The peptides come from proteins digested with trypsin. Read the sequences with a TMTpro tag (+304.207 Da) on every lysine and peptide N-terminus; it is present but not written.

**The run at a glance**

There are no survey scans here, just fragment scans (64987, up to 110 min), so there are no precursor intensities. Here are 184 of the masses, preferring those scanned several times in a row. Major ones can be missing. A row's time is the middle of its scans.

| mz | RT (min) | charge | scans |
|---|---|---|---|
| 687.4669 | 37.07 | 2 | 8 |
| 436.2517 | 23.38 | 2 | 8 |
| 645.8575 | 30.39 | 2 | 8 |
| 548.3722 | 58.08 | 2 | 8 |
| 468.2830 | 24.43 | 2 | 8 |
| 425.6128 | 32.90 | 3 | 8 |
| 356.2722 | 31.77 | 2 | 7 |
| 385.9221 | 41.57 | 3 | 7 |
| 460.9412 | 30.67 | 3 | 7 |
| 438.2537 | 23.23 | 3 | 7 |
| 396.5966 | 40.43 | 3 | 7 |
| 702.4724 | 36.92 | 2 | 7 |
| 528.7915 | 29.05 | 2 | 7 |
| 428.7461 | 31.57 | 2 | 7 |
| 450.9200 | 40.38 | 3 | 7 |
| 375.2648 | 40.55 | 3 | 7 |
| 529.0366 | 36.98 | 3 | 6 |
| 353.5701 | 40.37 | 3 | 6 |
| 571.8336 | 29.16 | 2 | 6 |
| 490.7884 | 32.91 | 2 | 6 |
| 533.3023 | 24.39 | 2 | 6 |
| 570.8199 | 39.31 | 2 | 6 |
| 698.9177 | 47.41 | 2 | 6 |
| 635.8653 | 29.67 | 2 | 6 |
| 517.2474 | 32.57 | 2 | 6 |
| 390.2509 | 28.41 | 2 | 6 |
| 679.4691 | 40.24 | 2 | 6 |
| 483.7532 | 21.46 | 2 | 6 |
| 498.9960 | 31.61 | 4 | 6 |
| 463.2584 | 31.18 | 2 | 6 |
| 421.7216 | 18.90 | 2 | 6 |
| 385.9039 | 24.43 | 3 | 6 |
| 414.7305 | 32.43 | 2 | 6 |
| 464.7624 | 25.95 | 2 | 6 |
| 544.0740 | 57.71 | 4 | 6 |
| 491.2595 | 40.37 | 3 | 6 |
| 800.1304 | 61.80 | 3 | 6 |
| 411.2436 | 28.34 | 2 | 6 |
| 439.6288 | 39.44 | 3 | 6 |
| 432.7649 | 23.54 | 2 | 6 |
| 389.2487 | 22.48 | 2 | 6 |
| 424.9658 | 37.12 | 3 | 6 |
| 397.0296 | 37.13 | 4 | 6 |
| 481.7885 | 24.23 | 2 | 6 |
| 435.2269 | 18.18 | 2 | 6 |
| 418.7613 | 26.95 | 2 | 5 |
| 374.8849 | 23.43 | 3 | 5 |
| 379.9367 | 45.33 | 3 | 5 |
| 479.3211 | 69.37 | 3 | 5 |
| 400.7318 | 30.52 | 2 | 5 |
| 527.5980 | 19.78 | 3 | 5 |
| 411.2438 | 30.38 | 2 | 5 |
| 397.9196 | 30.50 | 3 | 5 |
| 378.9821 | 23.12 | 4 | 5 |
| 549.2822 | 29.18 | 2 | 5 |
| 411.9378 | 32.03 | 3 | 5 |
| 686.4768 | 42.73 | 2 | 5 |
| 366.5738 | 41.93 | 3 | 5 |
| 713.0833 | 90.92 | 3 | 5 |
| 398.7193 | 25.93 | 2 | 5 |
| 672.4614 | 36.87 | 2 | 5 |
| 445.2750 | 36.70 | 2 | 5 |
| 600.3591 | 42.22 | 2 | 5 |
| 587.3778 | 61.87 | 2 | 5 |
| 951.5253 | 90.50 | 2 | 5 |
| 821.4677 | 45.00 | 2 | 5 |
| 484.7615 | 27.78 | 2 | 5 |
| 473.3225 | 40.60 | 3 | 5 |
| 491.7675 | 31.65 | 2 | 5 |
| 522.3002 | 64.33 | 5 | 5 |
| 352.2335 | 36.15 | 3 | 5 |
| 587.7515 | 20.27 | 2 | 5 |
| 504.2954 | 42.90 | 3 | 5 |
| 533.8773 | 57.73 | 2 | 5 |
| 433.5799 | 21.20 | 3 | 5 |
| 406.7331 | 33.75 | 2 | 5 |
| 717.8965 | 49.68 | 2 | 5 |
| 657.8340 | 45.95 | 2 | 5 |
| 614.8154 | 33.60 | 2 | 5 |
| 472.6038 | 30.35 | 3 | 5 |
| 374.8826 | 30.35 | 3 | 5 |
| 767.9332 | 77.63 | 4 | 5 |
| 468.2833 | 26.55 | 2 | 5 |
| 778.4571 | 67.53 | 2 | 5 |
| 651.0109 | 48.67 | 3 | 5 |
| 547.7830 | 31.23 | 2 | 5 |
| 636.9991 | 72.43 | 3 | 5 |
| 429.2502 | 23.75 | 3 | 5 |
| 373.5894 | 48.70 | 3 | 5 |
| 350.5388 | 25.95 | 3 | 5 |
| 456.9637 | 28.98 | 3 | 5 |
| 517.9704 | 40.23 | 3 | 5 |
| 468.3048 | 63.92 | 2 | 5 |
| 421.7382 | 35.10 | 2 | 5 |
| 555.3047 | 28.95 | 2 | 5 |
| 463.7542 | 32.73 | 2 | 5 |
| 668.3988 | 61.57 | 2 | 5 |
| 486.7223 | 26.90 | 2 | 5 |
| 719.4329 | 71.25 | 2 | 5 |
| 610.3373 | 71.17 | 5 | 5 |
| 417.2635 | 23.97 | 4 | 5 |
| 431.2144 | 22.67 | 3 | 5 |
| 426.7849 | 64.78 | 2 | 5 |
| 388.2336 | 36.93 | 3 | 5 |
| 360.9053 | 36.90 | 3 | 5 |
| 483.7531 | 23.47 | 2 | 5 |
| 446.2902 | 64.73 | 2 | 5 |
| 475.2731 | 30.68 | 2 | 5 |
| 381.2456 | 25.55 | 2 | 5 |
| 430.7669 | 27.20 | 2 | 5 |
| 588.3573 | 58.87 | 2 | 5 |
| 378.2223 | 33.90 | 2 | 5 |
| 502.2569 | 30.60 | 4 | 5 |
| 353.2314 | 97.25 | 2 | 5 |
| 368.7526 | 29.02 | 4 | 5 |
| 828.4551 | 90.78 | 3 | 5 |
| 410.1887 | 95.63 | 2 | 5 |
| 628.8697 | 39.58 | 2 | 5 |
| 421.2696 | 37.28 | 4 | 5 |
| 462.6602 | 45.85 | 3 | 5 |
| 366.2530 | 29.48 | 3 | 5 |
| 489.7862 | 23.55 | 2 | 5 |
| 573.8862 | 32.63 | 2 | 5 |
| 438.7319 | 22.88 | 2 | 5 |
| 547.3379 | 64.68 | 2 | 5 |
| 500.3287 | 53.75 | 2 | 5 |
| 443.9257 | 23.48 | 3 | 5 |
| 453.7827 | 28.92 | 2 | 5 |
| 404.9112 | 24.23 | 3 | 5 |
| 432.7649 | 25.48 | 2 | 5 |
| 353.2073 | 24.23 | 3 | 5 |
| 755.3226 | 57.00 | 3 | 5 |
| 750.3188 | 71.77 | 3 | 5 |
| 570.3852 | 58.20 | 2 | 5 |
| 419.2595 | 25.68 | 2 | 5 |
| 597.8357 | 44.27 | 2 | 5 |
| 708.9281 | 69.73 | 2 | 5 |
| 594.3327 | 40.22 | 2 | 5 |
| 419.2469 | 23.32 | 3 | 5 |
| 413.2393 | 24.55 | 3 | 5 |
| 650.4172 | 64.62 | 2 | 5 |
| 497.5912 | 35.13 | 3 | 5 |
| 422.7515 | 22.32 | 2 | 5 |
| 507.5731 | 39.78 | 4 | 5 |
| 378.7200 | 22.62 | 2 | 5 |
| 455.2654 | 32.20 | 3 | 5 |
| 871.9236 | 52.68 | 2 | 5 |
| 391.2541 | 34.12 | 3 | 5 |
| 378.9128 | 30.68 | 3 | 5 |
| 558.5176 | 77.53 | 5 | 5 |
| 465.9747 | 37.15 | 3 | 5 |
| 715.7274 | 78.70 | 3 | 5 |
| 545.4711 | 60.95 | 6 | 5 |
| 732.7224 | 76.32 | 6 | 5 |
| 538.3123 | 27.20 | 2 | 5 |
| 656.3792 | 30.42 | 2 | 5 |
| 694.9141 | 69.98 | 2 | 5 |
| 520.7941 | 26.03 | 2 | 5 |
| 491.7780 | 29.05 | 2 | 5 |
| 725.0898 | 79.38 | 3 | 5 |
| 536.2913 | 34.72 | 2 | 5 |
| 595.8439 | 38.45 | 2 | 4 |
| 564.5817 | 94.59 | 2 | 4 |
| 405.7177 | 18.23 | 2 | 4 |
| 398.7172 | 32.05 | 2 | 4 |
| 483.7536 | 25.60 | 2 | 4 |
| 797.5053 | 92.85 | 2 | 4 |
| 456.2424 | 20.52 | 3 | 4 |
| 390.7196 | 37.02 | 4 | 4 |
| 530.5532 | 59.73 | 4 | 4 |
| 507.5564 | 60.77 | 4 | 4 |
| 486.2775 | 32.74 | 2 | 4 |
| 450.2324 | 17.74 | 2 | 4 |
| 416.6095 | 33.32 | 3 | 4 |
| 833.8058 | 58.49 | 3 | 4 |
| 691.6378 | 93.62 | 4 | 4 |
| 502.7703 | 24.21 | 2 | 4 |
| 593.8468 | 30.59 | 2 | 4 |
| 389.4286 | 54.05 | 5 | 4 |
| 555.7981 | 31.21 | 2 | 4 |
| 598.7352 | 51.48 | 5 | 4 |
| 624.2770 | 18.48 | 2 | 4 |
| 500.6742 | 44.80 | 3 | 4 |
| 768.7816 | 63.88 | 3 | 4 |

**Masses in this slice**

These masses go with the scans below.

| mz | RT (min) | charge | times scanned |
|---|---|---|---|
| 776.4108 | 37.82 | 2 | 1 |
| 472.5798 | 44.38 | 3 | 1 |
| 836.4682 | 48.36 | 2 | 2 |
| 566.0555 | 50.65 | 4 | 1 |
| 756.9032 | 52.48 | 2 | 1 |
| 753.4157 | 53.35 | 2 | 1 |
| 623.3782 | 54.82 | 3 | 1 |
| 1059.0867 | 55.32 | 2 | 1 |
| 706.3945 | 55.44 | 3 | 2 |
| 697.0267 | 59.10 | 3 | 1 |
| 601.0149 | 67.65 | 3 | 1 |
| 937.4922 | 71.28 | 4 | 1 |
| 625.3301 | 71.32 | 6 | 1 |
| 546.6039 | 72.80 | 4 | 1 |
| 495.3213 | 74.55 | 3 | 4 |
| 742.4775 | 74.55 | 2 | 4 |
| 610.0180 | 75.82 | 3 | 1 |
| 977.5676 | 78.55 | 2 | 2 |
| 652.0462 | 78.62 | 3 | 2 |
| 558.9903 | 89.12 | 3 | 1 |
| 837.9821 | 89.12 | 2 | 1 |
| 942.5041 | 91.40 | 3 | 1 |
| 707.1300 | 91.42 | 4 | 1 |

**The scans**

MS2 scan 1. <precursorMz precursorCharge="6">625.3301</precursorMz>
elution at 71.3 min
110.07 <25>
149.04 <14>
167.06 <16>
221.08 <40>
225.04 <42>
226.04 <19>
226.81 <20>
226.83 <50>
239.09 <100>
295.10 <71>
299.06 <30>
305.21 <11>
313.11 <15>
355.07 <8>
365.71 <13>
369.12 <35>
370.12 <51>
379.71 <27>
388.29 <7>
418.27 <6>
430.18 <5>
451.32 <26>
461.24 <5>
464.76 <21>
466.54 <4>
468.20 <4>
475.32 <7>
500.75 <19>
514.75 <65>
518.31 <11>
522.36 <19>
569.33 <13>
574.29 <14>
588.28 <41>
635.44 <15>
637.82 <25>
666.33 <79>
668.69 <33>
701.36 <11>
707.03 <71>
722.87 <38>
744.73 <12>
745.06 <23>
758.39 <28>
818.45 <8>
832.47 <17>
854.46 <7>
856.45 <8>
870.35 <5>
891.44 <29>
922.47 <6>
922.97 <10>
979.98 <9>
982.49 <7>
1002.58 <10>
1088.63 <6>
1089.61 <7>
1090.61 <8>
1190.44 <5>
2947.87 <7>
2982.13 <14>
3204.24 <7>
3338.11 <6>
Proposed peptide: GLADDDHFVGLAIDEDRQPELTAERVEK (90%)
Assigned peaks: Imm-H at 110.07, intact tag at 305.21, y4++ at 418.27, y1 at 451.32, b2 at 475.32, b7++ at 514.75, y6++ at 518.31, b8++ at 588.28, b9++ at 637.82, b10++ at 666.33, y14+++ at 668.69, y15+++ at 707.03, b11++ at 722.87, y16+++ at 744.73, y16+++ 13C at 745.06, b12++ at 758.39, b6 at 891.44

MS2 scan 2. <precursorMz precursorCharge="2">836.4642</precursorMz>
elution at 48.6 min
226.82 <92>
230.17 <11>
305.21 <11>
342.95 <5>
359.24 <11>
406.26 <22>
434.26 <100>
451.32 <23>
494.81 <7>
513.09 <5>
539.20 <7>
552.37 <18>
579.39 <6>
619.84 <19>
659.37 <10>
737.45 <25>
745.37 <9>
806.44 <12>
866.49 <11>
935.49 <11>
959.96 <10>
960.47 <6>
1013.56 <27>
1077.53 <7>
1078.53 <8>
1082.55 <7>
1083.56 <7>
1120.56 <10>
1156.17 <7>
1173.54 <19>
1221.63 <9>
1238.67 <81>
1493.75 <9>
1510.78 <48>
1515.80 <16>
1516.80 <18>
Proposed peptide: EPQFEGQTK (99%)
Assigned peaks: intact tag at 305.21, a1 at 406.26, b1 at 434.26, y1 at 451.32, y2 at 552.37, y8++ at 619.84, b3 at 659.37, y4 at 737.45, b4 at 806.44, y5 at 866.49, b5 at 935.49, y6 at 1013.56, b7 at 1120.56, y8 at 1238.67

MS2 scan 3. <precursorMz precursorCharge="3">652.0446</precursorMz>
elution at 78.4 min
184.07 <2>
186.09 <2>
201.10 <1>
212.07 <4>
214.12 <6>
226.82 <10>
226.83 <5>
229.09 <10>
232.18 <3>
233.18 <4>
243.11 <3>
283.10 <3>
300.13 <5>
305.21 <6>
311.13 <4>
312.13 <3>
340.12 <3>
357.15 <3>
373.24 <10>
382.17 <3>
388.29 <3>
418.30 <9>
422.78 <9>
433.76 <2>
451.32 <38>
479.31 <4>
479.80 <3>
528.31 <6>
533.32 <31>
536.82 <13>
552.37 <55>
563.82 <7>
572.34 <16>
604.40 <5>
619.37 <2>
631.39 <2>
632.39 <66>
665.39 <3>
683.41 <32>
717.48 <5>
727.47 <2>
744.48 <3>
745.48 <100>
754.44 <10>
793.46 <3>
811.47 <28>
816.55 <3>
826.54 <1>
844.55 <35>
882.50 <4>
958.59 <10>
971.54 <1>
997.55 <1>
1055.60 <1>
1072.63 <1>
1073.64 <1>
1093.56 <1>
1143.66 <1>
Proposed peptide: IDVLVNNAGAMTK (99%)
Assigned peaks: internal-NA at 186.09, internal-NN-CO at 201.10, internal-VN at 214.12, internal-NN at 229.09, internal-NAG at 243.11, internal-NNA at 300.13, intact tag at 305.21, internal-NNAG at 357.15, b1 at 418.30, y1 at 451.32, b2 at 533.32, y2 at 552.37, a3 at 604.40, b3 at 632.39, y3-H2O at 665.39, y3 at 683.41, a4 at 717.48, b4-H2O at 727.47, b4 at 745.48, y4 at 754.44, y5-H2O at 793.46, y5 at 811.47, a5 at 816.55, b5-H2O at 826.54, b5 at 844.55, y6 at 882.50, b6 at 958.59, b7-NH3 at 1055.60, b7 at 1072.63, b7 13C at 1073.64, y8-NH3 at 1093.56, b8 at 1143.66

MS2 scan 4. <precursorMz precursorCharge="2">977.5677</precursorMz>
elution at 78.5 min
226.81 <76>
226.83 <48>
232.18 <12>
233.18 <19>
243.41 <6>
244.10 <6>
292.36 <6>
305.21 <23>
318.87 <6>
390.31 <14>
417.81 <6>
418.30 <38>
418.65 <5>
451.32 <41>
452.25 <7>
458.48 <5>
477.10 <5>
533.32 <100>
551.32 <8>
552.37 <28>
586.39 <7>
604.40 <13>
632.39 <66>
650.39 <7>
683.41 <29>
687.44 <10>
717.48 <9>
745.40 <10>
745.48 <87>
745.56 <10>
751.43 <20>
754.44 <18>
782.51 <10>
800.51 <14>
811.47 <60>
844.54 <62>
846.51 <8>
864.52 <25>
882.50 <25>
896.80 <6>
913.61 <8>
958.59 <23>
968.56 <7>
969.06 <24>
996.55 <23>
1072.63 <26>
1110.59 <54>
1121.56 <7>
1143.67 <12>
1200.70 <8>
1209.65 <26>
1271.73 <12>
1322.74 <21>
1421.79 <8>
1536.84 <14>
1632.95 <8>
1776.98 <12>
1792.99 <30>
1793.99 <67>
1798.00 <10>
Same neutral mass as scan 3, at another charge and at about the same time. The peaks in common include scan 3's b7, b8, y1, y2, y3, y4, y5 and y6.
Proposed peptide: IDVLVNNAGAMTK (99%)
Assigned peaks: intact tag at 305.21, a1 at 390.31, b1 at 418.30, y1 at 451.32, b2 at 533.32, y2 at 552.37, a3 at 604.40, b3 at 632.39, y3 at 683.41, a4 at 717.48, b4 at 745.48, y4 at 754.44, y5 at 811.47, b5 at 844.54, y6 at 882.50, b6 at 958.59, prec-H2O++ at 968.56, prec-NH3++ at 969.06, y7 at 996.55, b7 at 1072.63, y8 at 1110.59, b8 at 1143.67, b9 at 1200.70, y9 at 1209.65, b10 at 1271.73, y10 at 1322.74, y12 at 1536.84

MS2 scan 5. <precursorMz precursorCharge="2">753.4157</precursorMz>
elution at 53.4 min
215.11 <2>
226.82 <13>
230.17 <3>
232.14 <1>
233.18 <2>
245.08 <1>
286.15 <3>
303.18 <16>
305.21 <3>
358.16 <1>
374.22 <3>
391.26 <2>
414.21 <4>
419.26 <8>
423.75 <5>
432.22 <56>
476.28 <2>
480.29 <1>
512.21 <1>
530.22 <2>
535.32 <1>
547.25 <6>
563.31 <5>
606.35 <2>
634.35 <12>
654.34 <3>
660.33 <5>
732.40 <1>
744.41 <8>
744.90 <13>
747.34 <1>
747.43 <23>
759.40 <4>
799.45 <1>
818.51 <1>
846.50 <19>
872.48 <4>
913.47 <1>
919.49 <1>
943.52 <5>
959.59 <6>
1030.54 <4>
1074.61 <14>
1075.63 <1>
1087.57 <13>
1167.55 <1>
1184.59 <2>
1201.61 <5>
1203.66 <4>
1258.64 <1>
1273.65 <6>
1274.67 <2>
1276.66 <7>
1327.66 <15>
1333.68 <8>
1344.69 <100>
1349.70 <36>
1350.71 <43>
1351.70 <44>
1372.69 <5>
Proposed peptide: NGSALVIDEAGR (99%)
Assigned peaks: y2-NH3 at 215.11, y2 at 232.14, internal-DE at 245.08, y3-NH3 at 286.15, y3 at 303.18, intact tag at 305.21, internal-IDE at 358.16, a1 at 391.26, y4-H2O at 414.21, b1 at 419.26, y4 at 432.22, b2 at 476.28, y5-NH3 at 530.22, a3 at 535.32, y5 at 547.25, b3 at 563.31, a4 at 606.35, b4 at 634.35, y6 at 660.33, prec-H2O++ at 744.41, prec-NH3++ at 744.90, b5 at 747.43, y7 at 759.40, a6 at 818.51, b6 at 846.50, y8 at 872.48, y9 at 943.52, b7 at 959.59, y10 at 1030.54, b8 at 1074.61, y11 at 1087.57, b9 at 1203.66

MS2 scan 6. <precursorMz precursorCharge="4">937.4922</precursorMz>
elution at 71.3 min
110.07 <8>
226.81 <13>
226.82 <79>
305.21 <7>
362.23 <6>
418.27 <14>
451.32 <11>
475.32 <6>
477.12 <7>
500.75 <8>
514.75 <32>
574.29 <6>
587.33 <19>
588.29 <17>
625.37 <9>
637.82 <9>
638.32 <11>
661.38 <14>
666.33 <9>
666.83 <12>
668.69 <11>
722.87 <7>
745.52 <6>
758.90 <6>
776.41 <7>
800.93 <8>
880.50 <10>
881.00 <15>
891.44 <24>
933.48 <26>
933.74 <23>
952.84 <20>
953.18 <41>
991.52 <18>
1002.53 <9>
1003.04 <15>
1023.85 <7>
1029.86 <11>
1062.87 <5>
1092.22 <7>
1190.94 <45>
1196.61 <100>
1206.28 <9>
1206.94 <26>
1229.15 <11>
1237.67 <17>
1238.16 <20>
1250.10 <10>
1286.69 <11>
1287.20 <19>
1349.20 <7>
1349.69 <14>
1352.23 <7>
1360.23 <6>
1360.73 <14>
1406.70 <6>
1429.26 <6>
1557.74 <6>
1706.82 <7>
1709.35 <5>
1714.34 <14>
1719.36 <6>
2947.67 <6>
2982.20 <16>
The same neutral mass as scan 1, in a different charge state and at about the same time. The peaks in common include that scan's b7++, b8++, b9++, b10++, b11++, y1, y4++ and y14+++.
Proposed peptide: GLADDDHFVGLAIDEDRQPELTAERVEK (99%)
Assigned peaks: Imm-H at 110.07, intact tag at 305.21, b1 at 362.23, y4++ at 418.27, y1 at 451.32, b2 at 475.32, b7++ at 514.75, y12+++ at 587.33, b8++ at 588.29, y8++ at 625.37, b9++ at 637.82, b9++ 13C at 638.32, b4 at 661.38, b10++ at 666.33, b10++ 13C at 666.83, y14+++ at 668.69, b11++ at 722.87, b5 at 776.41, y12++ at 880.50, y12++ 13C at 881.00, b6 at 891.44, y22+++ at 952.84, y22+++ 13C at 953.18, y14++ at 1002.53, y14++ 13C at 1003.04, y20++ at 1286.69, y20++ 13C at 1287.20, y21++ at 1360.23, y21++ 13C at 1360.73

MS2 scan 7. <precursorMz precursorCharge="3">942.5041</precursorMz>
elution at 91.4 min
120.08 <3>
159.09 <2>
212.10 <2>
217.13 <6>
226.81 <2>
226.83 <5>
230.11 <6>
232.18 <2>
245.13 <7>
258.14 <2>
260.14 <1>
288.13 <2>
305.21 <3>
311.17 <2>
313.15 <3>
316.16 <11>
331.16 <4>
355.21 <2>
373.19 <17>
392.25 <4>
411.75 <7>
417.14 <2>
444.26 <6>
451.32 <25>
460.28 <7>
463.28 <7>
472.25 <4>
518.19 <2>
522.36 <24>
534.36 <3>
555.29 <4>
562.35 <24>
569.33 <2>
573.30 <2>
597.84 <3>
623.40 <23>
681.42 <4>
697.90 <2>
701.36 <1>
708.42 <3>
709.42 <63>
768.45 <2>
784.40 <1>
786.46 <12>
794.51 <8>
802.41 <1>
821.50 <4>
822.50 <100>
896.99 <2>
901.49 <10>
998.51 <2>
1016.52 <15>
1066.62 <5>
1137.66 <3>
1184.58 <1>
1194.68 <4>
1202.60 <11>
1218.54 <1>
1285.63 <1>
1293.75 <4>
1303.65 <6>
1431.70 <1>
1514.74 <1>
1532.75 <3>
Proposed peptide: SAVFIPFAGVTQTWDDYTAK (65%); SAVFLPFAGVTQTWDDYTAK (30%)
I/L variants: identical fragment masses.
Assigned peaks, taking the likeliest candidate: Imm-F at 120.08, Imm-W at 159.09, internal-TQ-H2O at 212.10, internal-PF-CO at 217.13, internal-TQ at 230.11, internal-PF at 245.13, internal-GVT at 258.14, internal-TW-CO at 260.14, internal-TW at 288.13, intact tag at 305.21, internal-TQT-H2O at 313.15, internal-PFA at 316.16, internal-TQT at 331.16, internal-PFAG at 373.19, b1 at 392.25, internal-WDD at 417.14, y1 at 451.32, b2 at 463.28, internal-PFAGV at 472.25, internal-TWDD at 518.19, y2 at 522.36, a3 at 534.36, b3 at 562.35, internal-PFAGVT at 573.30, y3 at 623.40, a4 at 681.42, b4 at 709.42, y4-H2O at 768.45, y4 at 786.46, a5 at 794.51, b5 at 822.50, y5 at 901.49, y6-H2O at 998.51, y6 at 1016.52, b7 at 1066.62, b8 at 1137.66, y7-H2O at 1184.58, b9 at 1194.68, y7 at 1202.60, y8-H2O at 1285.63, b10 at 1293.75, y8 at 1303.65, y9 at 1431.70, y10-H2O at 1514.74, y10 at 1532.75

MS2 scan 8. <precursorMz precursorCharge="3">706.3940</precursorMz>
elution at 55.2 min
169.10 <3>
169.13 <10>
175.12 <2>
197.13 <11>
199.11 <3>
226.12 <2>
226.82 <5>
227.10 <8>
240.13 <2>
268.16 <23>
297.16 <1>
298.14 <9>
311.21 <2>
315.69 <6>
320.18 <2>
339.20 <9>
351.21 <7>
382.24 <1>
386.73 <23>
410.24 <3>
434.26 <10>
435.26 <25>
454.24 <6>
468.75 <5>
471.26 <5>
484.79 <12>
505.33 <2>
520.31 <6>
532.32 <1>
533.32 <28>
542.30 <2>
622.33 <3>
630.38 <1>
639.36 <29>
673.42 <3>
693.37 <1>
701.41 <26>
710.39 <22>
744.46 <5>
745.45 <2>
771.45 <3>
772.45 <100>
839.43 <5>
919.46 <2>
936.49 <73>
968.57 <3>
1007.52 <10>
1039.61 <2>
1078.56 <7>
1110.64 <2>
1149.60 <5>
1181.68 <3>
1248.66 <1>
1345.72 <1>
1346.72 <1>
Proposed peptide: EVPAAPVAAAPEAPAPQAR (99%)
Assigned peaks: internal-PA at 169.10, internal-VP-CO at 169.13, y1 at 175.12, internal-VP at 197.13, internal-PE-CO at 199.11, internal-PQ at 226.12, internal-PE at 227.10, internal-PAA at 240.13, internal-VPA at 268.16, internal-APQ at 297.16, internal-APE at 298.14, y6++ at 320.18, internal-VPAA at 339.20, internal-PVAAA at 410.24, b1 at 434.26, y4-NH3 at 454.24, y9++ at 468.75, y4 at 471.26, a2 at 505.33, b2 at 533.32, y5 at 542.30, y6-NH3 at 622.33, b3 at 630.38, y6 at 639.36, a4 at 673.42, y7-NH3 at 693.37, b4 at 701.41, y7 at 710.39, a5 at 744.46, b5 at 772.45, y8 at 839.43, y9-NH3 at 919.46, y9 at 936.49, b7 at 968.57, y10 at 1007.52, b8 at 1039.61, y11 at 1078.56, b9 at 1110.64, y12 at 1149.60, b10 at 1181.68, y13 at 1248.66, y14 at 1345.72, y14 13C at 1346.72

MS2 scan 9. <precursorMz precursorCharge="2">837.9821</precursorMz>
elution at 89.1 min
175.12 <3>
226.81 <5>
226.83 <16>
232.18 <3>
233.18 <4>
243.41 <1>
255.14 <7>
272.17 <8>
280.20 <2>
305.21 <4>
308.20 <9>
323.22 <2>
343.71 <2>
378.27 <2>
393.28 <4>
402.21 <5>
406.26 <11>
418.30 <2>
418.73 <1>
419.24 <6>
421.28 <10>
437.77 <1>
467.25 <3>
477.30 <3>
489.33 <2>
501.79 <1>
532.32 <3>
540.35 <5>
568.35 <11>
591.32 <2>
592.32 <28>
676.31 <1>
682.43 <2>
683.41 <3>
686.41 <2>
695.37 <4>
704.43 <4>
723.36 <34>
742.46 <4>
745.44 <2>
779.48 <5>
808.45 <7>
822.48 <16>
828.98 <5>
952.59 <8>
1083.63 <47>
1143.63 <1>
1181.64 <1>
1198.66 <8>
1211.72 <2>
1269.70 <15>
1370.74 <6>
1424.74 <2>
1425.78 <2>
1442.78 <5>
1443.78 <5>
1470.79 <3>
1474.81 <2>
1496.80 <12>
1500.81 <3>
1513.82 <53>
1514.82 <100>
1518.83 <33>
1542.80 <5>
Proposed peptide: TADMIPPLLFPR (99%)
Assigned peaks: y1 at 175.12, y2-NH3 at 255.14, y2 at 272.17, intact tag at 305.21, internal-IPP at 308.20, a1 at 378.27, y3-NH3 at 402.21, b1 at 406.26, y3 at 419.24, internal-IPPL at 421.28, b2 at 477.30, y4 at 532.32, internal-PPLLF at 568.35, y10-NH3++ at 591.32, b3 at 592.32, a4 at 695.37, b4 at 723.36, y6 at 742.46, y7-NH3 at 822.48, prec-H2O++ at 828.98, y8 at 952.59, y9 at 1083.63, b8 at 1143.63, y10-NH3 at 1181.64, y10 at 1198.66, y11 at 1269.70

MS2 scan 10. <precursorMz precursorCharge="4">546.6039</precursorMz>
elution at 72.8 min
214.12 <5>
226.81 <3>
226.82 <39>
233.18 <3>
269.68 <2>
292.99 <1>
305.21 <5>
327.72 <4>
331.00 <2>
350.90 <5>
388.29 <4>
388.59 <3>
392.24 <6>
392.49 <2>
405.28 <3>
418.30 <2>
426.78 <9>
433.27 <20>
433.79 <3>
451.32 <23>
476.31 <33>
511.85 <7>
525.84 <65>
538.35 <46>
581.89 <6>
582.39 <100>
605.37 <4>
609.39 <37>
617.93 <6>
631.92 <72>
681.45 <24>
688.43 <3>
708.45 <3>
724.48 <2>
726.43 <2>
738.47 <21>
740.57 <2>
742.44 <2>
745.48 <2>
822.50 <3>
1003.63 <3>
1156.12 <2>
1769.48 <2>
Proposed peptide: DKVVLVVNVASK (99%)
Assigned peaks: internal-VN at 214.12, y2++ at 269.68, intact tag at 305.21, b2++ at 426.78, y1 at 451.32, b3++ at 476.31, b4++ at 525.84, y2 at 538.35, b5++ at 582.39, y3 at 609.39, b6++ at 631.92, b7++ at 681.45, y4 at 708.45, b8++ at 738.47, y5 at 822.50

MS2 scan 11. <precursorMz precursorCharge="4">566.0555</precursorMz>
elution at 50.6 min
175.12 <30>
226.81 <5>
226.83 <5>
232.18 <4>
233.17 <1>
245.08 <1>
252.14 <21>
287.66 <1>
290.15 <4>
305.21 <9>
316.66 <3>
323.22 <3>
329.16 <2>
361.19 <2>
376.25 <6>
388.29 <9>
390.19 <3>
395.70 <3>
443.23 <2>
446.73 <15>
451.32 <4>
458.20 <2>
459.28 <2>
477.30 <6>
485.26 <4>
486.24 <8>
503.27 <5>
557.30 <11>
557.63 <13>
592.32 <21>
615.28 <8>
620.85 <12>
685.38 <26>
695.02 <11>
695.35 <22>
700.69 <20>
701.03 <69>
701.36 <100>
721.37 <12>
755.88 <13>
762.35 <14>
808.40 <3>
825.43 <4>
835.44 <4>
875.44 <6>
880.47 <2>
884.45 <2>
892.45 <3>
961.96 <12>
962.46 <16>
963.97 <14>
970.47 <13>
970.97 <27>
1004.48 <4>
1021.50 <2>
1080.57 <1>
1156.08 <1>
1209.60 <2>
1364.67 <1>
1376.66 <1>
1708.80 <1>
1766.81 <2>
Proposed peptide: ATDESKELFEGRDR (99%)
Assigned peaks: y1 at 175.12, y4++ at 252.14, y2 at 290.15, intact tag at 305.21, y5++ at 316.66, internal-GRD at 329.16, b1 at 376.25, y6++ at 390.19, y7++ at 446.73, internal-EGRD at 458.20, b2-H2O at 459.28, b2 at 477.30, y4-H2O at 485.26, y4-NH3 at 486.24, y4 at 503.27, y11+++ at 557.30, y11+++ 13C at 557.63, b3 at 592.32, y5-NH3 at 615.28, b6++ at 620.85, b7++ at 685.38, b4 at 721.37, y6-NH3 at 762.35, b5 at 808.40, y11++ at 835.44, y7-NH3 at 875.44, y12-NH3++ at 884.45, y7 at 892.45, y8-NH3 at 1004.48, y8 at 1021.50

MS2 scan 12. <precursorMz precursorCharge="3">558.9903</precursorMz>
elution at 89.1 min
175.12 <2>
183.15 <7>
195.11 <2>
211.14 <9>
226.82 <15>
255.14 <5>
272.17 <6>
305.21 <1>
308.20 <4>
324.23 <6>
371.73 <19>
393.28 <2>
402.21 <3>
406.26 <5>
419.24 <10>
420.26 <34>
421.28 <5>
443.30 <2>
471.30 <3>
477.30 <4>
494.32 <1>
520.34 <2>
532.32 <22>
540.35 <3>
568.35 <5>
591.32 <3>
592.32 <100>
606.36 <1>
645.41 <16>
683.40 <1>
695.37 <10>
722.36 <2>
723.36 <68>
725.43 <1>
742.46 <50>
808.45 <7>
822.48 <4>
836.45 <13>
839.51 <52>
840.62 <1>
The same neutral mass as scan 9, at another charge and at about the same time. Recurring here: scan 9's b2, b3, b4, y1, y2, y3, y4 and y6.
Proposed peptide: TADMIPPLLFPR (99%)
Assigned peaks: y1 at 175.12, internal-IP-CO at 183.15, internal-PP at 195.11, internal-IP at 211.14, y2-NH3 at 255.14, y2 at 272.17, intact tag at 305.21, internal-IPP at 308.20, internal-PLL at 324.23, y6++ at 371.73, y3-NH3 at 402.21, b1 at 406.26, y3 at 419.24, y7++ at 420.26, internal-IPPL at 421.28, internal-PLLF at 471.30, b2 at 477.30, y4 at 532.32, internal-PPLLF at 568.35, y10-NH3++ at 591.32, b3 at 592.32, y5 at 645.41, a4 at 695.37, b4 at 723.36, y6-NH3 at 725.43, y6 at 742.46, a5 at 808.45, y7-NH3 at 822.48, b5 at 836.45, y7 at 839.51

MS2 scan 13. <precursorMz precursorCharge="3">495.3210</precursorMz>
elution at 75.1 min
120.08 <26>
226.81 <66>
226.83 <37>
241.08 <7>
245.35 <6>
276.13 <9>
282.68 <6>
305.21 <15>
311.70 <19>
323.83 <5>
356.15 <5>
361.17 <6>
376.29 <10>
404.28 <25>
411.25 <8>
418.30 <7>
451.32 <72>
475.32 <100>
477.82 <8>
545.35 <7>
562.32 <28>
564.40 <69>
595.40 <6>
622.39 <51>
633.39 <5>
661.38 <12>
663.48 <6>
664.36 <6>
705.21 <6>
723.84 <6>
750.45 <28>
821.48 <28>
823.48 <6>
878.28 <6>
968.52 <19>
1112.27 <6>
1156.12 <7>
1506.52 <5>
Proposed peptide: VAFQAVIK (99%)
Assigned peaks: Imm-F at 120.08, internal-FQ at 276.13, intact tag at 305.21, a1 at 376.29, b1 at 404.28, y1 at 451.32, b2 at 475.32, y2 at 564.40, b3 at 622.39, y3 at 663.48, b4 at 750.45, b5 at 821.48

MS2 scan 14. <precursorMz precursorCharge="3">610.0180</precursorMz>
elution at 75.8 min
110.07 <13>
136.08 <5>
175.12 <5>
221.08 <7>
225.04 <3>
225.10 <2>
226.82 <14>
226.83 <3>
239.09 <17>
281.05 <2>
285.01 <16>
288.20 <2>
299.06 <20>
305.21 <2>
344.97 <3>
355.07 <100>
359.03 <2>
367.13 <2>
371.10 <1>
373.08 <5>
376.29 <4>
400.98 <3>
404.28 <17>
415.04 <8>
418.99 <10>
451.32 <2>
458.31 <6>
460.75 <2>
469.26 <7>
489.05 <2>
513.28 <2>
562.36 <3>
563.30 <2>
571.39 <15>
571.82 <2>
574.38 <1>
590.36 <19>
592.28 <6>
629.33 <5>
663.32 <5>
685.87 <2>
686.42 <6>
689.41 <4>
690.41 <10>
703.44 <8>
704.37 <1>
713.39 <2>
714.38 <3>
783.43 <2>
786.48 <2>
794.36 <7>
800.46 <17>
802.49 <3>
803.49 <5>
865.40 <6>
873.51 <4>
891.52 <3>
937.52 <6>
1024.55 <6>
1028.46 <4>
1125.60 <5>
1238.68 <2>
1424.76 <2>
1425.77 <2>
Proposed peptide: VWLTSHNDLGIIR (99%)
Assigned peaks: Imm-H at 110.07, y1 at 175.12, y2 at 288.20, intact tag at 305.21, internal-HND at 367.13, a1 at 376.29, b1 at 404.28, y4 at 458.31, y8-NH3++ at 460.75, y8++ at 469.26, y10++ at 563.30, y5 at 571.39, b7++ at 571.82, b2 at 590.36, b8++ at 629.33, b9++ at 685.87, y6 at 686.42, b3 at 703.44, y12-NH3++ at 704.37, b10++ at 714.38, y7-NH3 at 783.43, b4-H2O at 786.48, y7 at 800.46, b5-H2O at 873.51, b5 at 891.52, y8 at 937.52, y9 at 1024.55, y10 at 1125.60, y11 at 1238.68, y12 at 1424.76
Probably co-isolated: LGSQIYAMAGMQTR, charge 3, m/z 610.99; its peaks: y5 at 592.28, y6 at 663.32, b4 at 690.41, y7 at 794.36, b5 at 803.49, y8 at 865.40, y9 at 1028.46

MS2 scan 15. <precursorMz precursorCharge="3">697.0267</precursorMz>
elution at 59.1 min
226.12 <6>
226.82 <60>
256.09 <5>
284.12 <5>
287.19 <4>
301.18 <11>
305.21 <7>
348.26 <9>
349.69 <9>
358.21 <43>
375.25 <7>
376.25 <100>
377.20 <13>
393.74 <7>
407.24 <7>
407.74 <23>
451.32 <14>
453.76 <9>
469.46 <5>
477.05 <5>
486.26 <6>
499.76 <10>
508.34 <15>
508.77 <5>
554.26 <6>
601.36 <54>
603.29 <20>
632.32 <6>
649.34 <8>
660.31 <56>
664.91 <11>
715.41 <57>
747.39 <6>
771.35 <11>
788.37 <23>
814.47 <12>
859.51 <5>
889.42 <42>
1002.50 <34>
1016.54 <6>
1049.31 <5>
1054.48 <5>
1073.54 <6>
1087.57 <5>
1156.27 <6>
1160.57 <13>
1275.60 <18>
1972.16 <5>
Proposed peptide: APQNVDSALTQGPEMAR (99%)
Assigned peaks: internal-PQ at 226.12, internal-GPE at 284.12, intact tag at 305.21, a1 at 348.26, b1 at 376.25, y3 at 377.20, internal-PQNVD at 554.26, b3 at 601.36, y5 at 603.29, y6 at 660.31, b4 at 715.41, y7-NH3 at 771.35, y7 at 788.37, b5 at 814.47, y8 at 889.42, y9 at 1002.50, b7 at 1016.54, y10 at 1073.54, b8 at 1087.57, y11 at 1160.57, y12 at 1275.60

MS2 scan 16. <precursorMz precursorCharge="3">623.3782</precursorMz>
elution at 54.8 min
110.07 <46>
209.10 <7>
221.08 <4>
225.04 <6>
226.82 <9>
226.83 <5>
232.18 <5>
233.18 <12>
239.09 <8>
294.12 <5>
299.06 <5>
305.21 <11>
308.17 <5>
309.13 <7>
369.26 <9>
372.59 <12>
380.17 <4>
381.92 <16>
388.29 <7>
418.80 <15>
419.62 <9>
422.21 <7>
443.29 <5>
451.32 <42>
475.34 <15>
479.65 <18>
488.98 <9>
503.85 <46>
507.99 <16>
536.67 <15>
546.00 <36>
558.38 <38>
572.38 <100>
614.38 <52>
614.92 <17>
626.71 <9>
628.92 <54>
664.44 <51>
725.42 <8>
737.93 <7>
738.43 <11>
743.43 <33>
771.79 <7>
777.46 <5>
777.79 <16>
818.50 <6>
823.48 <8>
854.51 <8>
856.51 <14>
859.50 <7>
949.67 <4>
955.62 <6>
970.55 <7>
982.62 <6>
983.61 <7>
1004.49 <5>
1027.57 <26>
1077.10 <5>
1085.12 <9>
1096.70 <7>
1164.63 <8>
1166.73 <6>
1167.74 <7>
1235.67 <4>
Proposed peptide: none found
A peptide near this m/z would explain some peaks: KVIGHLAHGNLEYK, charge 4, m/z 623.63; its peaks: y1 at 451.32, y2 at 614.38, y3 at 743.43, y4 at 856.51, b3 at 949.67, y5 at 970.55, y6 at 1027.57, y7 at 1164.63, y8 at 1235.67

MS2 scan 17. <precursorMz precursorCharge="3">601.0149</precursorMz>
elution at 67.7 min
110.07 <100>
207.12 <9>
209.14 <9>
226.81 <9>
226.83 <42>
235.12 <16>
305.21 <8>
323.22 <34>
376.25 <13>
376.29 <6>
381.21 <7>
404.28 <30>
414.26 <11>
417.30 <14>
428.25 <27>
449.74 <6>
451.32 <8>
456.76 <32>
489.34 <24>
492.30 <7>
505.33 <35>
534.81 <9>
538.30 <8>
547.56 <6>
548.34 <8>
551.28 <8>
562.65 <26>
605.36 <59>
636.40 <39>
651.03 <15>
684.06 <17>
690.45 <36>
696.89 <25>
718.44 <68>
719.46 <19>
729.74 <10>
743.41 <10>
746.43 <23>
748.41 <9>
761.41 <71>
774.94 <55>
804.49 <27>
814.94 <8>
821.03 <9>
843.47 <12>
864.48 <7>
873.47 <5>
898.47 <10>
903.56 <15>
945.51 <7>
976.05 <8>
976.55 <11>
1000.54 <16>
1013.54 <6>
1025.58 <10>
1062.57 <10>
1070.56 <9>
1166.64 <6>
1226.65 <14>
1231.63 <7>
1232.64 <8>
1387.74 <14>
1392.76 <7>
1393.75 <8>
Proposed peptide: AIFPAVHPLTSTSR (99%)
Assigned peaks: Imm-H at 110.07, intact tag at 305.21, b1 at 376.25, y7++ at 381.21, y8++ at 449.74, b2 at 489.34, y5 at 551.28, b3 at 636.40, y7-H2O at 743.41, y7 at 761.41, b5 at 804.49, y8 at 898.47, b6 at 903.56

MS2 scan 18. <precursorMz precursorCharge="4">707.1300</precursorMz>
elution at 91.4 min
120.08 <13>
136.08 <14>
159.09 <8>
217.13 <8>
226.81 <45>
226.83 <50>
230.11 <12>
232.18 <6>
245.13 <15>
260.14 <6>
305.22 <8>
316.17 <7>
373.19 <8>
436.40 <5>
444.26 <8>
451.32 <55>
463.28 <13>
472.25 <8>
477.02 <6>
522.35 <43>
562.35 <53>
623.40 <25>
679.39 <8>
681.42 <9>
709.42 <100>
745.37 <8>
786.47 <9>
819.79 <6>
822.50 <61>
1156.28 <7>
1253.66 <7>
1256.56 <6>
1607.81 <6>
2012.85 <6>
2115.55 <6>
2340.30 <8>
Proposed peptide: SAVFIPFAGVTQTWDDYTAK (60%); SAVFLPFAGVTQTWDDYTAK (30%)
I/L variants: identical fragment masses.
Assigned peaks, taking the likeliest candidate: Imm-F at 120.08, Imm-Y at 136.08, Imm-W at 159.09, internal-PF-CO at 217.13, internal-TQ at 230.11, internal-PF at 245.13, intact tag at 305.22, internal-PFA at 316.17, internal-PFAG at 373.19, y1 at 451.32, b2 at 463.28, internal-PFAGV at 472.25, y2 at 522.35, b3 at 562.35, y3 at 623.40, a4 at 681.42, b4 at 709.42, y4 at 786.47, b5 at 822.50

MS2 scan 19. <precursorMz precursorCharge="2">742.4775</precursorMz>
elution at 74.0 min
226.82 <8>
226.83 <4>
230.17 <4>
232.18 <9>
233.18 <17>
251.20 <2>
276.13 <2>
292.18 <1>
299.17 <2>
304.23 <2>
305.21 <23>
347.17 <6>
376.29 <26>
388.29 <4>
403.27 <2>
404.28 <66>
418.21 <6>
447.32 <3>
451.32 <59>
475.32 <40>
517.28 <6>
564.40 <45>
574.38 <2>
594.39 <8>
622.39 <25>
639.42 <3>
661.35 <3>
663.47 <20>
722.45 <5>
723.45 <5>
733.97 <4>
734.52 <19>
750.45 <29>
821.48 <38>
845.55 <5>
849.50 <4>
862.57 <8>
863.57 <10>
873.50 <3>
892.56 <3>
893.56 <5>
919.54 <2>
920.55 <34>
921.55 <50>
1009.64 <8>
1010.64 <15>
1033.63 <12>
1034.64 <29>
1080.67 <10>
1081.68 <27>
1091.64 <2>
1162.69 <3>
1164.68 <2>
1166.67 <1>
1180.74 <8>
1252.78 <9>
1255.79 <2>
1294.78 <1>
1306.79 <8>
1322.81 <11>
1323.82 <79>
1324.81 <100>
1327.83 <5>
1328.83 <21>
The same neutral mass as scan 13, at another charge. The peaks in common include that scan's b1, b2, b3, b4, b5, y1, y2 and y3.
Proposed peptide: VAFQAVIK (99%)
Assigned peaks: internal-FQ at 276.13, internal-QAV at 299.17, intact tag at 305.21, internal-AFQ at 347.17, a1 at 376.29, b1 at 404.28, internal-AFQA at 418.21, a2 at 447.32, y1 at 451.32, b2 at 475.32, y2 at 564.40, a3 at 594.39, b3 at 622.39, y3 at 663.47, a4 at 722.45, y4 at 734.52, b4 at 750.45, b5 at 821.48, y5-NH3 at 845.55, y5 at 862.57, a6 at 892.56, b6 at 920.55, y6 at 1009.64, b7 at 1033.63, y7 at 1080.67

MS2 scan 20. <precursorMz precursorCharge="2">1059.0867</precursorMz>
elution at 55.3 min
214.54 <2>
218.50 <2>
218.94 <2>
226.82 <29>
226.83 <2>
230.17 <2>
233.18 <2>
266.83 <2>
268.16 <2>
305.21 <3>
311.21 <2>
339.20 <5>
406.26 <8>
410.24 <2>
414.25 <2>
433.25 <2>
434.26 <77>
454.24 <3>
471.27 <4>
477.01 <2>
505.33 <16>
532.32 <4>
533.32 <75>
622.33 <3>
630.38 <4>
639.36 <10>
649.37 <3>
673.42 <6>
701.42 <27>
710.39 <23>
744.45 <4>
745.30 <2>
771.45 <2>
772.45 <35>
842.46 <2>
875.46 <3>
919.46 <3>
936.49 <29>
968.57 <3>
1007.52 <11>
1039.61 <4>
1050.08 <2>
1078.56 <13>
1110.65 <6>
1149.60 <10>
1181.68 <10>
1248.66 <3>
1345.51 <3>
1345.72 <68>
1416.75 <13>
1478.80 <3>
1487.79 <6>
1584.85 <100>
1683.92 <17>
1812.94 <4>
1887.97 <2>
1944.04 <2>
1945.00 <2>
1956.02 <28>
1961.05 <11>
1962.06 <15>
Same neutral mass as scan 8, in a different charge state and at about the same time. Shared peaks include scan 8's y6, y7, y9, y10, y11, y12, y13 and y14.
Proposed peptide: EVPAAPVAAAPEAPAPQAR (99%)
Assigned peaks: internal-VPA at 268.16, intact tag at 305.21, internal-VPAA at 339.20, a1 at 406.26, internal-PVAAA at 410.24, b1 at 434.26, y4-NH3 at 454.24, y4 at 471.27, a2 at 505.33, b2 at 533.32, y6-NH3 at 622.33, b3 at 630.38, y6 at 639.36, a4 at 673.42, b4 at 701.42, y7 at 710.39, a5 at 744.45, b5 at 772.45, y18++ at 842.46, y9-NH3 at 919.46, y9 at 936.49, b7 at 968.57, y10 at 1007.52, b8 at 1039.61, prec-H2O++ at 1050.08, y11 at 1078.56, b9 at 1110.65, y12 at 1149.60, b10 at 1181.68, y13 at 1248.66, y14 at 1345.72, y15 at 1416.75, b13 at 1478.80, y16 at 1487.79, y17 at 1584.85, y18 at 1683.92

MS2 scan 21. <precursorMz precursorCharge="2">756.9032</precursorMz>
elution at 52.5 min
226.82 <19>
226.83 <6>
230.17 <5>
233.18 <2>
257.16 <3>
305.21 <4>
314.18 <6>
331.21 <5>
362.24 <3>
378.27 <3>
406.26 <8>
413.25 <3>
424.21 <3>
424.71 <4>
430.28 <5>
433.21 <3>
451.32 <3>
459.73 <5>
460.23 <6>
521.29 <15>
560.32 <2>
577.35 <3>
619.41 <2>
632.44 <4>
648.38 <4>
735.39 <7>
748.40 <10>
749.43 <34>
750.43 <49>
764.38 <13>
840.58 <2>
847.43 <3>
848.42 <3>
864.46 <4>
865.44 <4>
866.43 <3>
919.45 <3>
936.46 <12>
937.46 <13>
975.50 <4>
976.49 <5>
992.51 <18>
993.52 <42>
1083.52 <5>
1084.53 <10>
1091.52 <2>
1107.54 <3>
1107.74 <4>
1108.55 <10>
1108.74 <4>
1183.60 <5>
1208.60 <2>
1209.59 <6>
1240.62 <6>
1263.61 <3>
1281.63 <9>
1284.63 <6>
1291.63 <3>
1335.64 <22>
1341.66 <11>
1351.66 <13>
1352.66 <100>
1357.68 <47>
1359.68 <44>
Proposed peptide: TDQDTAFVGVR (99%)
Assigned peaks: y2-NH3 at 257.16, intact tag at 305.21, y3-NH3 at 314.18, y3 at 331.21, a1 at 378.27, b1 at 406.26, y4-NH3 at 413.25, y4 at 430.28, b2 at 521.29, y5-NH3 at 560.32, y5 at 577.35, y6 at 648.38, y7 at 749.43, b4 at 764.38, y8 at 864.46, b6 at 936.46, b6 13C at 937.46, y9 at 992.51, b7 at 1083.52, y10 at 1107.54

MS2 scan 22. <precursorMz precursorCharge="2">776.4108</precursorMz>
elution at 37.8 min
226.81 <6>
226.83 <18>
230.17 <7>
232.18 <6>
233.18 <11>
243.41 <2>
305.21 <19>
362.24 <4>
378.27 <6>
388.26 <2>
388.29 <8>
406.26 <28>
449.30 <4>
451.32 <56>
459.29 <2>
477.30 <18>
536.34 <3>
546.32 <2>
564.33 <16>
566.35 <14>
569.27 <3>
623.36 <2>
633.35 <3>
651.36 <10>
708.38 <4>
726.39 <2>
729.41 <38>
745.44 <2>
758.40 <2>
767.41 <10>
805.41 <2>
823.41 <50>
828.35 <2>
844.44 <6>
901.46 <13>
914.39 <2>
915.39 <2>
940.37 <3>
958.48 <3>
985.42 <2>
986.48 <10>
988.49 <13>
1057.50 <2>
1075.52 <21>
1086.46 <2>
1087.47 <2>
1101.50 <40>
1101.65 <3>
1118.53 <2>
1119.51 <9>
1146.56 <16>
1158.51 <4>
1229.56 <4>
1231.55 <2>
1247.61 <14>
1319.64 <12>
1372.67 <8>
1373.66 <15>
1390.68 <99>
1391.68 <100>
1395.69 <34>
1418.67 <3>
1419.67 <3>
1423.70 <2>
Proposed peptide: TASSGDYN[+0.9840]K (99%)
Assigned peaks: intact tag at 305.21, a1 at 378.27, b1 at 406.26, a2 at 449.30, y1 at 451.32, b2-H2O at 459.29, b2 at 477.30, a3 at 536.34, b3-H2O at 546.32, b3 at 564.33, y2 at 566.35, b4-H2O at 633.35, b4 at 651.36, b5 at 708.38, y3 at 729.41, prec-H2O++ at 767.41, b6-H2O at 805.41, b6 at 823.41, y4 at 844.44, y5 at 901.46, a7 at 958.48, b7 at 986.48, y6 at 988.49, y7 at 1075.52, b8 at 1101.50, y8 at 1146.56

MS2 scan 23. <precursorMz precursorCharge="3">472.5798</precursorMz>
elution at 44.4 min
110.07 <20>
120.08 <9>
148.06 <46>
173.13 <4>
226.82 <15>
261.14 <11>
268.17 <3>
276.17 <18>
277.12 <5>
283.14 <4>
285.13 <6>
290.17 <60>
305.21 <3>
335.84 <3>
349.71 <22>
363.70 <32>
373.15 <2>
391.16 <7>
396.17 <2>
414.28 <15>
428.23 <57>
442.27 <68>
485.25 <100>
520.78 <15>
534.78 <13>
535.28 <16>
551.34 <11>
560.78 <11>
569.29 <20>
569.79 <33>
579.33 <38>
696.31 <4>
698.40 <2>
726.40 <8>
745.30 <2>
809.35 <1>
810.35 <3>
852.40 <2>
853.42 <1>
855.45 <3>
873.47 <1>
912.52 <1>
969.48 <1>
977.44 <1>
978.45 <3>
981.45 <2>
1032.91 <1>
Proposed peptide: HHFENVSIE (99%)
Assigned peaks: Imm-H at 110.07, Imm-F at 120.08, y1 at 148.06, y2 at 261.14, internal-FE at 277.12, internal-HF at 285.13, b2++ at 290.17, intact tag at 305.21, b3++ at 363.70, internal-FEN-H2O at 373.15, internal-FEN at 391.16, a1 at 414.28, b4++ at 428.23, b1 at 442.27, b5++ at 485.25, b6++ at 534.78, b6++ 13C at 535.28, a2 at 551.34, b7-H2O++ at 569.29, b2 at 579.33, a3 at 698.40, b3 at 726.40, b4 at 855.45, b5 at 969.48

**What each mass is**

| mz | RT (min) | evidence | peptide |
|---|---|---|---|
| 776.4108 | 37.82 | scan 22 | TASSGDYN[+0.9840]K |
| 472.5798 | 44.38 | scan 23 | HHFENVSIE |
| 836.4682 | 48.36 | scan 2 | EPQFEGQTK |
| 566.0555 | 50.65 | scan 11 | ATDESKELFEGRDR |
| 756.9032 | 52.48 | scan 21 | TDQDTAFVGVR |
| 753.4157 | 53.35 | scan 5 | NGSALVIDEAGR |
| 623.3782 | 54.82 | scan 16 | not assigned |
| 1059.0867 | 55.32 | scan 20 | EVPAAPVAAAPEAPAPQAR |
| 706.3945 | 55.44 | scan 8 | EVPAAPVAAAPEAPAPQAR |
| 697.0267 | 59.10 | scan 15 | APQNVDSALTQGPEMAR |
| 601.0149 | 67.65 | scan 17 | AIFPAVHPLTSTSR |
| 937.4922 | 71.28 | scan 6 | GLADDDHFVGLAIDEDRQPELTAERVEK |
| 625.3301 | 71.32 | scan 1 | GLADDDHFVGLAIDEDRQPELTAERVEK |
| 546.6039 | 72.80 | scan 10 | DKVVLVVNVASK |
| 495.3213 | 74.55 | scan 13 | VAFQAVIK |
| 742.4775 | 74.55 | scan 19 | VAFQAVIK |
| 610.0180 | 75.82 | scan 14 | VWLTSHNDLGIIR |
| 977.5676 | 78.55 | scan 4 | IDVLVNNAGAMTK |
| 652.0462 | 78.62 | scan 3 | IDVLVNNAGAMTK |
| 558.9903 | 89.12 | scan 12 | TADMIPPLLFPR |
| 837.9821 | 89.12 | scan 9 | TADMIPPLLFPR |
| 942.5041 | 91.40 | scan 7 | SAVFIPFAGVTQTWDDYTAK (I or L uncertain) |
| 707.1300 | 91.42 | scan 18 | SAVFIPFAGVTQTWDDYTAK (I or L uncertain) |